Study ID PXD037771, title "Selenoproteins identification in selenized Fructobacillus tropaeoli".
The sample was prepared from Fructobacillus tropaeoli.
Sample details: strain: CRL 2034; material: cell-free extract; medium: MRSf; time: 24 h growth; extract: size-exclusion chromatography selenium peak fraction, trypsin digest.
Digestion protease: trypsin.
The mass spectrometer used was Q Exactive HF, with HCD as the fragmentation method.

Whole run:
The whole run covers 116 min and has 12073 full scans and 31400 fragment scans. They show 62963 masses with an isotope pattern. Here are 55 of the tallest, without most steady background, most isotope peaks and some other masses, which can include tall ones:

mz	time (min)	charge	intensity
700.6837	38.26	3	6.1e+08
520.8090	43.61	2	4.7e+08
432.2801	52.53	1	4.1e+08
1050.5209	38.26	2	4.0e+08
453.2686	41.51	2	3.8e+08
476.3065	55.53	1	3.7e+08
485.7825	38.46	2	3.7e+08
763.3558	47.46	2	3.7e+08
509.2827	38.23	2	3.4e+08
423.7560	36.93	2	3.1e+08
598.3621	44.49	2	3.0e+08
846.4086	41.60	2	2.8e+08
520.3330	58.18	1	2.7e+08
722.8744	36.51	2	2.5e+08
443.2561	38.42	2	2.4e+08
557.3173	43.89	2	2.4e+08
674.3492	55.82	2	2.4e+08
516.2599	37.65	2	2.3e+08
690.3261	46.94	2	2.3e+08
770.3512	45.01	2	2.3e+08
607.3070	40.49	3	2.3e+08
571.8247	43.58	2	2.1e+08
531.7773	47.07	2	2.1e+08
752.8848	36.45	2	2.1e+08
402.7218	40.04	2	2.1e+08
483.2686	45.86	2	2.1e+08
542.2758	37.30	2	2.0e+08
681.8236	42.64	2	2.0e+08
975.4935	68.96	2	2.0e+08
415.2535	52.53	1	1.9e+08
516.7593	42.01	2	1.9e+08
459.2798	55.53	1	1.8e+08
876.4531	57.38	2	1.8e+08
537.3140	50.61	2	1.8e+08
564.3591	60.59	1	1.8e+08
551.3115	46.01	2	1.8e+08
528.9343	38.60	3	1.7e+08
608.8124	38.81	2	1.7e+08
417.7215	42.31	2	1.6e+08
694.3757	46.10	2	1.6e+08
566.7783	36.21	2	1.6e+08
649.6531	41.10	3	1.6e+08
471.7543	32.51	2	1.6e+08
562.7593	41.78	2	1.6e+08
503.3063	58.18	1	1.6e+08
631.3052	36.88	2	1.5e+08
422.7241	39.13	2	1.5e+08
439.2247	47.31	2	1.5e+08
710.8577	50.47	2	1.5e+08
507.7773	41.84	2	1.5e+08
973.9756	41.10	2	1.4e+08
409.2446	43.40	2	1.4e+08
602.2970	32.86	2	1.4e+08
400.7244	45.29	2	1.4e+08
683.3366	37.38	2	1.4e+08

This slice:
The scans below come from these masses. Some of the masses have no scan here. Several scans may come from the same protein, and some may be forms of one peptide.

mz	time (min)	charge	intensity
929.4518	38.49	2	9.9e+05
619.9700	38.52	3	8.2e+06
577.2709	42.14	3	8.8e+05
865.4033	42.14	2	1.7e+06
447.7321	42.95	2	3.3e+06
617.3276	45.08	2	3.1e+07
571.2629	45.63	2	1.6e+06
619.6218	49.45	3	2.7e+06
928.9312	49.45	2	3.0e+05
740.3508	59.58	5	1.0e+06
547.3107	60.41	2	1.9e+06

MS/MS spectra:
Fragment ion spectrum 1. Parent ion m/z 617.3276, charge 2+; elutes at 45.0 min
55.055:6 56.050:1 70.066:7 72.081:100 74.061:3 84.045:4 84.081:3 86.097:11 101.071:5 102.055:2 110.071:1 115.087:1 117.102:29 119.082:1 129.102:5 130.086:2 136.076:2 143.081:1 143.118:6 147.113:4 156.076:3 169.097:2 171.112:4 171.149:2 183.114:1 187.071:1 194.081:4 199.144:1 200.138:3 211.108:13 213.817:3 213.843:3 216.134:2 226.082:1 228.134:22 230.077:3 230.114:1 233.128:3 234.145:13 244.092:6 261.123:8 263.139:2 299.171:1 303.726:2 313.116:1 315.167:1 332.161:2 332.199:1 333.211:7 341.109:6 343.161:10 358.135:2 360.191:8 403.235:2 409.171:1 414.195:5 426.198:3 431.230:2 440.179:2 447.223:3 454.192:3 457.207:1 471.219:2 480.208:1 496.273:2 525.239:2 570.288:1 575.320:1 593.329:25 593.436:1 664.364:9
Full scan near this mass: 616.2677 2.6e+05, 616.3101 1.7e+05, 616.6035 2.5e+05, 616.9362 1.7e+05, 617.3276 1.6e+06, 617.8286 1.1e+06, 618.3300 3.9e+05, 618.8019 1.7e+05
Best match: VQDNLAPYVSK, near certain
From: YtxH domain-containing protein (FTRO_0060130, A0A3F3H3V3)
Fragment ions:
* 70.066 = imm(P)
* 72.081 = imm(V)
* 84.045 = imm(Q-NH3)
* 84.081 = imm(K-NH3)
* 86.097 = imm(L/I)
* 101.071 = imm(Q)
* 129.102 = y1-H2O
* 130.086 = y1-NH3
* 136.076 = imm(Y)
* 147.113 = y1
* 169.097 = AP internal
* 200.138 = a2
* 211.108 = b2-NH3
* 216.134 = y2-H2O
* 228.134 = b2
* 230.077 = DN internal
* 233.128 = PY-CO internal
* 234.145 = y2
* 244.092 = QD internal
* 261.123 = PY internal
* 263.139 = YV internal
* 299.171 = NLA internal
* 315.167 = a3
* 332.161 = APY internal
* 333.211 = y3
* 343.161 = b3
* 358.135 = QDN internal
* 360.191 = PYV internal
* 414.195 = DNLA internal
* 431.230 = APYV internal
* 440.179 = b4-NH3
* 447.223 = PYVS internal
* 457.207 = b4
* 471.219 = QDNL internal
* 496.273 = y4
* 570.288 = b5
* 575.320 = y5-H2O
* 593.329 = y5
* 664.364 = y6

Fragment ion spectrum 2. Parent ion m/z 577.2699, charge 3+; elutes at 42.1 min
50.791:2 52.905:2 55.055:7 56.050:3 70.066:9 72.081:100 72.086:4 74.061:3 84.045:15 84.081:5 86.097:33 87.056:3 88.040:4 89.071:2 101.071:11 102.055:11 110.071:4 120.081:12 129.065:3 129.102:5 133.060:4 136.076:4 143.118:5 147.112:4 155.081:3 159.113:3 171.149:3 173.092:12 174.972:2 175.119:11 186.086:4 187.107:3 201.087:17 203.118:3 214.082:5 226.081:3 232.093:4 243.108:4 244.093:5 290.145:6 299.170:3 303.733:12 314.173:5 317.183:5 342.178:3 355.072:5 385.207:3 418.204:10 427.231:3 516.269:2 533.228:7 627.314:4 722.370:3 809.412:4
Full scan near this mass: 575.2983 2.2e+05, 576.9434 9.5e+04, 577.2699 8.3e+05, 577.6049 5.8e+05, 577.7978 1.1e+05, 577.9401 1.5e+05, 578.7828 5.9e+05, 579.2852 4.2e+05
Best match: AELANQVVDQEDQDR, near certain
From: YtxH domain-containing protein (FTRO_0060130, A0A3F3H3V3)
Fragment ions:
* 72.081 = imm(V)
* 84.045 = imm(E-H2O)
* 86.097 = imm(L/I)
* 87.056 = imm(N)
* 88.040 = imm(D)
* 101.071 = imm(Q)
* 102.055 = imm(E)
* 173.092 = a2
* 175.119 = y1
* 186.086 = AN internal
* 201.087 = b2
* 243.108 = NQ internal
* 244.093 = DQ internal
* 290.145 = y2
* 299.170 = LAN internal
* 314.173 = b3
* 342.178 = NQV internal
* 385.207 = b4
* 418.204 = y3
* 427.231 = LANQ internal
* 533.228 = y4
* 627.314 = b6

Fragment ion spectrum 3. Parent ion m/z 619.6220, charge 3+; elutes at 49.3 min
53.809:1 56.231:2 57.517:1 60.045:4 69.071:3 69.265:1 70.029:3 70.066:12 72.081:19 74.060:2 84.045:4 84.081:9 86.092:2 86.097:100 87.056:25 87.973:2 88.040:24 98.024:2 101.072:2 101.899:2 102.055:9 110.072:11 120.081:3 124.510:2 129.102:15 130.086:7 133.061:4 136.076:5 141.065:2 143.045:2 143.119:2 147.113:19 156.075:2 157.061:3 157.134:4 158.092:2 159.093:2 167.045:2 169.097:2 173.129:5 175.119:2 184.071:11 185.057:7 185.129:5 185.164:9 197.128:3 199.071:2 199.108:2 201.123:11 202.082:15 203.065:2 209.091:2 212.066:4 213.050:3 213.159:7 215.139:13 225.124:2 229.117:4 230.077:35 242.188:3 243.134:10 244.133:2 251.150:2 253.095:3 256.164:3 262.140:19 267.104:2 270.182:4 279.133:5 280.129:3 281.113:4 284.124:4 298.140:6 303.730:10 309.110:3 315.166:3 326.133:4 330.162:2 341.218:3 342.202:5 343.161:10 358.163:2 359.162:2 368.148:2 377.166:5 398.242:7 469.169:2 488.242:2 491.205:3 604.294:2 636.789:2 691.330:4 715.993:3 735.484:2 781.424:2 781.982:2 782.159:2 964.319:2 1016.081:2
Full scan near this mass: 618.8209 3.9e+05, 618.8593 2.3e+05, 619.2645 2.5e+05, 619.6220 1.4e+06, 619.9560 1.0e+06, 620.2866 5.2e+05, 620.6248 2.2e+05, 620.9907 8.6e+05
Best match: NDIEISEHDLSLNDDK, near certain
From: YtxH domain-containing protein (FTRO_0060130, A0A3F3H3V3)
Fragment ions:
* 60.045 = imm(S)
* 74.060 = y1++
* 84.045 = imm(E-H2O)
* 84.081 = imm(K-NH3)
* 86.097 = imm(L/I)
* 87.056 = a1
* 88.040 = imm(D)
* 102.055 = imm(E)
* 110.072 = imm(H)
* 129.102 = y1-H2O
* 130.086 = y1-NH3
* 147.113 = y1
* 173.129 = IS-CO internal
* 201.123 = IS internal
* 202.082 = a2
* 212.066 = b2-H2O
* 213.050 = b2-NH3
* 215.139 = IE-CO internal
* 225.124 = IE-H2O internal
* 229.117 = DI internal
* 230.077 = b2
* 243.134 = IE internal
* 253.095 = HD internal
* 262.140 = y2
* 315.166 = a3
* 326.133 = b3-NH3
* 343.161 = b3
* 358.163 = DIE internal
* 377.166 = y3
* 469.169 = SEHD internal
* 491.205 = y4
* 604.294 = y5
* 636.789 = y11++
* 691.330 = y6

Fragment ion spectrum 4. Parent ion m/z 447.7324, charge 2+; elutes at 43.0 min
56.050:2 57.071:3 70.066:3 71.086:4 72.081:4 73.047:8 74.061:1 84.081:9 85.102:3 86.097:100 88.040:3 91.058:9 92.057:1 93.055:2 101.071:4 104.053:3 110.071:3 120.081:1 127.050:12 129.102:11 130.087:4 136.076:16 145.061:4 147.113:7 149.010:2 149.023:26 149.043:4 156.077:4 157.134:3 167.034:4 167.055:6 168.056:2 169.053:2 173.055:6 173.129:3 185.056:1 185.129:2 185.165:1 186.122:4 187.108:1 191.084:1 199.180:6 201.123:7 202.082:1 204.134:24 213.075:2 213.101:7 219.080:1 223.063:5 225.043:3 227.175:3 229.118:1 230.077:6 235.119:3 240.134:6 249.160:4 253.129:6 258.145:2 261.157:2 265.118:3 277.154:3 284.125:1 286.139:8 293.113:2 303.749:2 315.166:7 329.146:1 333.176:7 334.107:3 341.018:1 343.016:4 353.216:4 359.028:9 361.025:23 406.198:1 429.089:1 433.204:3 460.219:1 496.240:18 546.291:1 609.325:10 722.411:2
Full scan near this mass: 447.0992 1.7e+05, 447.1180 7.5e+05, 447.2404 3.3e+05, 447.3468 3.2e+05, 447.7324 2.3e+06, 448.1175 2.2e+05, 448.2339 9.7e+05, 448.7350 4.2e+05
Best match: GDLLYEGK, near certain
From: Phosphoribosylaminoimidazole-succinocarboxamide synthase (purC, A0A3F3H524)
Fragment ions:
* 84.081 = imm(K-NH3)
* 86.097 = imm(L/I)
* 88.040 = imm(D)
* 129.102 = y1-H2O
* 130.087 = y1-NH3
* 136.076 = imm(Y)
* 145.061 = a2
* 147.113 = y1
* 173.055 = b2
* 186.122 = y2-H2O
* 187.108 = y2-NH3
* 199.180 = LL-CO internal
* 201.123 = DL-CO internal
* 204.134 = y2
* 227.175 = LL internal
* 229.118 = DL internal
* 249.160 = LY-CO internal
* 258.145 = a3
* 265.118 = YE-CO internal
* 277.154 = LY internal
* 286.139 = b3
* 293.113 = YE internal
* 315.166 = y3-H2O
* 333.176 = y3
* 406.198 = LYE internal
* 496.240 = y4
* 609.325 = y5
* 722.411 = y6

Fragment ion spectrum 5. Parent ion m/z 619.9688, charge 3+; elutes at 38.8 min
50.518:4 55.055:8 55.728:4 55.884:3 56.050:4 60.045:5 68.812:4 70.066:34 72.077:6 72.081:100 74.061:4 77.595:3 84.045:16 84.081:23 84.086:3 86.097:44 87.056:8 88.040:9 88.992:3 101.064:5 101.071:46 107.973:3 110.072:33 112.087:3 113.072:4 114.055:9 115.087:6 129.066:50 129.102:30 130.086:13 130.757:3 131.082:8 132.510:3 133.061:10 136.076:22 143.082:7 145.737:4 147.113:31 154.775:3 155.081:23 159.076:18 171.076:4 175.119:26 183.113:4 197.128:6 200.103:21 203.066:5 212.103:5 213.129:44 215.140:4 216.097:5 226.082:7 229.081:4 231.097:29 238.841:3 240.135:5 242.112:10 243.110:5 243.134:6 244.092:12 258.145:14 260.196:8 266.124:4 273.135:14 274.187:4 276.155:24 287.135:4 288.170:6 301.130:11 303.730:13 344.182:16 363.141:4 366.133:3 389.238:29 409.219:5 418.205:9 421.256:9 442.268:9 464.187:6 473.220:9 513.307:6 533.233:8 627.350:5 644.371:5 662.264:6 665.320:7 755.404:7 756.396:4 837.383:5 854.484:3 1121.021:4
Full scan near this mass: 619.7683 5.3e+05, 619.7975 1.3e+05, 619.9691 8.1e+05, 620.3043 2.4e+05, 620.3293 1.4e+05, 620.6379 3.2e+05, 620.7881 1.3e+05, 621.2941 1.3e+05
Against scan 2, this peptide measures about 128.10 Da heavier. Recurring here: scan 2's y1, y3 and y4. Shifted by that mass: scan 2's b3 to 442.268 (b4 here), b4 to 513.307 (b5 here), b6 to 755.404 (b7 here).
Best match: KAELANQVVDQEDQDR, near certain
From: YtxH domain-containing protein (FTRO_0060130, A0A3F3H3V3)
Fragment ions:
* 72.081 = imm(V)
* 84.045 = imm(E-H2O)
* 84.081 = imm(K-NH3)
* 86.097 = imm(L/I)
* 87.056 = imm(N)
* 88.040 = imm(D)
* 101.071 = imm(Q)
* 112.087 = imm(R-NH3)
* 175.119 = y1
* 183.113 = b2-NH3
* 418.205 = y3
* 442.268 = b4
* 513.307 = b5
* 533.233 = y4
* 627.350 = b6
* 662.264 = y5
* 755.404 = b7
* 854.484 = b8

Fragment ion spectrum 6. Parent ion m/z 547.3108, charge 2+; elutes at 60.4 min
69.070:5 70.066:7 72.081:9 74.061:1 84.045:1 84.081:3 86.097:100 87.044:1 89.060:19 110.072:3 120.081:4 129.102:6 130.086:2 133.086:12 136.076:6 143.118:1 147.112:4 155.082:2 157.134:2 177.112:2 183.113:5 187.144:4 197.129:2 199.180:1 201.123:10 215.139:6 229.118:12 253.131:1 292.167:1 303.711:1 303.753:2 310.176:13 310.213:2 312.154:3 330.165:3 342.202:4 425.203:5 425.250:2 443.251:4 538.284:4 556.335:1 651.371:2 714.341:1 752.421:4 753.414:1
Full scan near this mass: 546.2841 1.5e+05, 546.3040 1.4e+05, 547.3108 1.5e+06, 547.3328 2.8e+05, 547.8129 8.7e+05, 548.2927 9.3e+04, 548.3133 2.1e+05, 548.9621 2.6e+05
Best match: IDITLIDYK, near certain
From: Phosphoribosylaminoimidazole-succinocarboxamide synthase (purC, A0A3F3H524)
Fragment ions:
* 74.061 = imm(T)
* 84.081 = imm(K-NH3)
* 86.097 = imm(L/I)
* 129.102 = y1-H2O
* 130.086 = y1-NH3
* 136.076 = imm(Y)
* 147.112 = y1
* 187.144 = IT-CO internal
* 197.129 = IT-H2O internal
* 201.123 = a2
* 215.139 = IT internal
* 229.118 = b2
* 292.167 = y2-H2O
* 310.176 = y2
* 312.154 = DIT-H2O internal
* 330.165 = DIT internal
* 342.202 = b3
* 425.203 = y3
* 443.251 = b4
* 538.284 = y4
* 556.335 = b5
* 651.371 = y5
* 752.421 = y6

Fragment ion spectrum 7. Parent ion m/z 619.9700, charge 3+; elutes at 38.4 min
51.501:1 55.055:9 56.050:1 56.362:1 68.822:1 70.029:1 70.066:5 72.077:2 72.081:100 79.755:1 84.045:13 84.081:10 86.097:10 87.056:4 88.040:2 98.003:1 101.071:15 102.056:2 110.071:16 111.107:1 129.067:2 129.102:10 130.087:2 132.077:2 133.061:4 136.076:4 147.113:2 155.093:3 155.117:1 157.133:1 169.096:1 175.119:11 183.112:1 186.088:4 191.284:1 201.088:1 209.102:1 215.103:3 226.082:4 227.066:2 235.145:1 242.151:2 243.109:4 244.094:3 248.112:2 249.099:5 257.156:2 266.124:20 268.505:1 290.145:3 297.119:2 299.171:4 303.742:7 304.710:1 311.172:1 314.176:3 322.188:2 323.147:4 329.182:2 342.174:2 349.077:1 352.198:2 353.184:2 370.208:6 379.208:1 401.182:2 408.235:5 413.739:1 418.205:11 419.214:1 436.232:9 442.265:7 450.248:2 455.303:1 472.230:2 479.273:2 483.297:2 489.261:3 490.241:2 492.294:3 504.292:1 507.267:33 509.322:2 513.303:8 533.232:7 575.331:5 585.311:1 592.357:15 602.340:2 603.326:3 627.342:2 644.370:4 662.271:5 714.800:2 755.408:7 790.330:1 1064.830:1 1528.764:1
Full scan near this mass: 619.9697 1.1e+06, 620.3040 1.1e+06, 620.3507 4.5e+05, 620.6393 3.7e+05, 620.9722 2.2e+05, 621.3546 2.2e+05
The same precursor as scan 5 and at about the same time. Shared peaks include scan 5's b4, b5, b6, b7, y1, y3, y4 and y5.
Best match: KAELANQVVDQEDQDR, near certain
From: YtxH domain-containing protein (FTRO_0060130, A0A3F3H3V3)
Fragment ions:
* 72.081 = imm(V)
* 84.045 = imm(E-H2O)
* 84.081 = imm(K-NH3)
* 86.097 = imm(L/I)
* 87.056 = imm(N)
* 88.040 = imm(D)
* 101.071 = imm(Q)
* 102.056 = imm(E)
* 175.119 = y1
* 183.112 = b2-NH3
* 257.156 = b5++
* 290.145 = y2
* 299.171 = LAN internal
* 311.172 = b3-H2O
* 314.176 = b6++
* 329.182 = b3
* 401.182 = y3-NH3
* 418.205 = y3
* 442.265 = b4
* 513.303 = b5
* 533.232 = y4
* 627.342 = b6
* 662.271 = y5
* 755.408 = b7
* 790.330 = y6

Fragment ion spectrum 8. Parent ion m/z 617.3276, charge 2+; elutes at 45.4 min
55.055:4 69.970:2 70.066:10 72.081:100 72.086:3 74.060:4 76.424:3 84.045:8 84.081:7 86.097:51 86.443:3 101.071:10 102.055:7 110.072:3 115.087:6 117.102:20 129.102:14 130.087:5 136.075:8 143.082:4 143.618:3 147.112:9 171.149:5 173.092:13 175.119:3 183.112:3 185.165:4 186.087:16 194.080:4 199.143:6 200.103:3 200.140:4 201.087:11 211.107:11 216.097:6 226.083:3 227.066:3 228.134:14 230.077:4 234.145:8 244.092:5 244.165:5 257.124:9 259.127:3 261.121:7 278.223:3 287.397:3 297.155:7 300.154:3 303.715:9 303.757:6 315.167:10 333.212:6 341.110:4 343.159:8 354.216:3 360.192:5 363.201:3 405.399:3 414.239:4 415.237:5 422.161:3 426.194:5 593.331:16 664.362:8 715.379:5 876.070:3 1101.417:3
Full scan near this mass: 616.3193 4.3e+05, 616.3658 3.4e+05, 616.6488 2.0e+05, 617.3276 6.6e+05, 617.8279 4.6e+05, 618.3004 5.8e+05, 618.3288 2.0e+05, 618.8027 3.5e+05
Same precursor as scan 1 and at about the same time. The peaks in common include that scan's b2, b3, y1, y2, y3, y5 and y6.
Best match: VQDNLAPYVSK, near certain
From: YtxH domain-containing protein (FTRO_0060130, A0A3F3H3V3)
Fragment ions:
* 70.066 = imm(P)
* 72.081 = imm(V)
* 84.045 = imm(Q-NH3)
* 84.081 = imm(K-NH3)
* 86.097 = imm(L/I)
* 101.071 = imm(Q)
* 129.102 = y1-H2O
* 130.087 = y1-NH3
* 136.075 = imm(Y)
* 147.112 = y1
* 200.140 = a2
* 211.107 = b2-NH3
* 216.097 = QD-CO internal
* 228.134 = b2
* 230.077 = DN internal
* 234.145 = y2
* 244.092 = QD internal
* 261.121 = PY internal
* 315.167 = a3
* 333.212 = y3
* 343.159 = b3
* 360.192 = PYV internal
* 593.331 = y5
* 664.362 = y6

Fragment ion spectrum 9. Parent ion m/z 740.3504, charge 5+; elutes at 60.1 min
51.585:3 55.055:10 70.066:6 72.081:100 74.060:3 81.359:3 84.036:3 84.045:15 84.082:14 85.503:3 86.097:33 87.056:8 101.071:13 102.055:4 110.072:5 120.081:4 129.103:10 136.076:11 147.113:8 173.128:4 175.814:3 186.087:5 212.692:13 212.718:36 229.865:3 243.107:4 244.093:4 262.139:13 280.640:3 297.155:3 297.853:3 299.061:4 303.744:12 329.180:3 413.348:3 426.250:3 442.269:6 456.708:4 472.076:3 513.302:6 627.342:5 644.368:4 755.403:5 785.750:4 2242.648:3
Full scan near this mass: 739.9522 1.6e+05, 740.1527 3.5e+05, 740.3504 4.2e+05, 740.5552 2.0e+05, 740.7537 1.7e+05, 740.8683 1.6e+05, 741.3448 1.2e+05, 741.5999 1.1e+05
Best match: KAELANQVVDQEDQDRNDIEISEHDLSLNDDK as its M+2 isotope, long shot; or KAELANQVVDQEDQDRN(+0.98)DIEISEHDLSLNDDK as its M+1 isotope, long shot; or KAELANQVVDQEDQDRNDIEISEHDLSLN(+0.98)DDK as its M+1 isotope, long shot
Deamidation and a 13C precursor both add about 1 Da.
From: YtxH domain-containing protein (FTRO_0060130, A0A3F3H3V3), if the peptide is right
Fragment ions (top candidate):
* 72.081 = imm(V)
* 74.060 = y1++
* 84.045 = imm(E-H2O)
* 84.082 = imm(K-NH3)
* 86.097 = imm(L/I)
* 87.056 = imm(N)
* 101.071 = imm(Q)
* 102.055 = imm(E)
* 110.072 = imm(H)
* 129.103 = y1-H2O
* 147.113 = y1
* 186.087 = AN internal
* 243.107 = NQ internal
* 244.093 = DQ internal
* 262.139 = y2
* 329.180 = b3
* 442.269 = b4
* 513.302 = b5
* 627.342 = b6
* 755.403 = b7

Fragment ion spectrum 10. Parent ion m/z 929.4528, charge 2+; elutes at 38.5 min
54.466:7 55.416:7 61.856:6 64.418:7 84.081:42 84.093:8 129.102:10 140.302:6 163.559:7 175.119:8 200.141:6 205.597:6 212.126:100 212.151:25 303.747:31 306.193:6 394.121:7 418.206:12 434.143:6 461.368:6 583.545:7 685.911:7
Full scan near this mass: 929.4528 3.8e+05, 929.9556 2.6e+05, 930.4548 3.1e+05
Best match: KAELANQVVDQEDQDR, toss-up
From: YtxH domain-containing protein (FTRO_0060130, A0A3F3H3V3), if the peptide is right
Fragment ions:
* 84.081 = imm(K-NH3)
* 175.119 = y1
* 200.141 = b2
* 418.206 = y3

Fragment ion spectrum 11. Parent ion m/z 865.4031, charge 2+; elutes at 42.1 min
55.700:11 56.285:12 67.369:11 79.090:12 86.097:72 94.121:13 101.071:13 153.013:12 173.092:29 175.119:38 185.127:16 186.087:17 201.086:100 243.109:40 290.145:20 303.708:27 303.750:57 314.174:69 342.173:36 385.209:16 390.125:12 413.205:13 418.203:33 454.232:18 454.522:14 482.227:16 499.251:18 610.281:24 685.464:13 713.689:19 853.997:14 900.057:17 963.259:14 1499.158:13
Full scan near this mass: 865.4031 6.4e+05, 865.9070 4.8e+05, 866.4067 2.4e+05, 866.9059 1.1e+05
Same neutral mass as scan 2, at another charge and at about the same time. Recurring here: that scan's b2, b3, b4, y1, y2 and y3.
Best match: AELANQVVDQEDQDR, near certain
From: YtxH domain-containing protein (FTRO_0060130, A0A3F3H3V3)
Fragment ions:
* 86.097 = imm(L/I)
* 101.071 = imm(Q)
* 173.092 = a2
* 175.119 = y1
* 185.127 = LA internal
* 186.087 = AN internal
* 201.086 = b2
* 243.109 = NQ internal
* 290.145 = y2
* 314.174 = b3
* 385.209 = b4
* 418.203 = y3
* 482.227 = b5-NH3
* 499.251 = b5
* 610.281 = b6-NH3

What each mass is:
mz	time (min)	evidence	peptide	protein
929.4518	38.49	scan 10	KAELANQVVDQEDQDR (uncertain)	YtxH domain-containing protein (A0A3F3H3V3), if the peptide is right
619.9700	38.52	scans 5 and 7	KAELANQVVDQEDQDR	YtxH domain-containing protein (A0A3F3H3V3)
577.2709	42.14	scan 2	AELANQVVDQEDQDR	YtxH domain-containing protein (A0A3F3H3V3)
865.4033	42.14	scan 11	AELANQVVDQEDQDR	YtxH domain-containing protein (A0A3F3H3V3)
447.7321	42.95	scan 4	GDLLYEGK	purC
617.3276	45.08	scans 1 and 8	VQDNLAPYVSK	YtxH domain-containing protein (A0A3F3H3V3)
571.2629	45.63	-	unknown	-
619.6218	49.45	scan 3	NDIEISEHDLSLNDDK	YtxH domain-containing protein (A0A3F3H3V3)
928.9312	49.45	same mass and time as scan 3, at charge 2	NDIEISEHDLSLNDDK	YtxH domain-containing protein (A0A3F3H3V3)
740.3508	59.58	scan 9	KAELANQVVDQEDQDRNDIEISEHDLSLNDDK as its M+2 isotope (only a guess)	YtxH domain-containing protein (A0A3F3H3V3), if the peptide is right
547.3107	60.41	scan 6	IDITLIDYK	purC

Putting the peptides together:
- Scans 1, 2, 3, 5, 7, 8 and 11: 4 peptides of YtxH domain-containing protein (FTRO_0060130, A0A3F3H3V3). These scans cover residues 51-61 and 70-101 of its 101 residues. Scans 9 and 10 may belong here too.
- Scans 4 and 6: 2 peptides of Phosphoribosylaminoimidazole-succinocarboxamide synthase (purC, A0A3F3H524). These scans cover residues 16-23 and 181-189 of its 250 residues.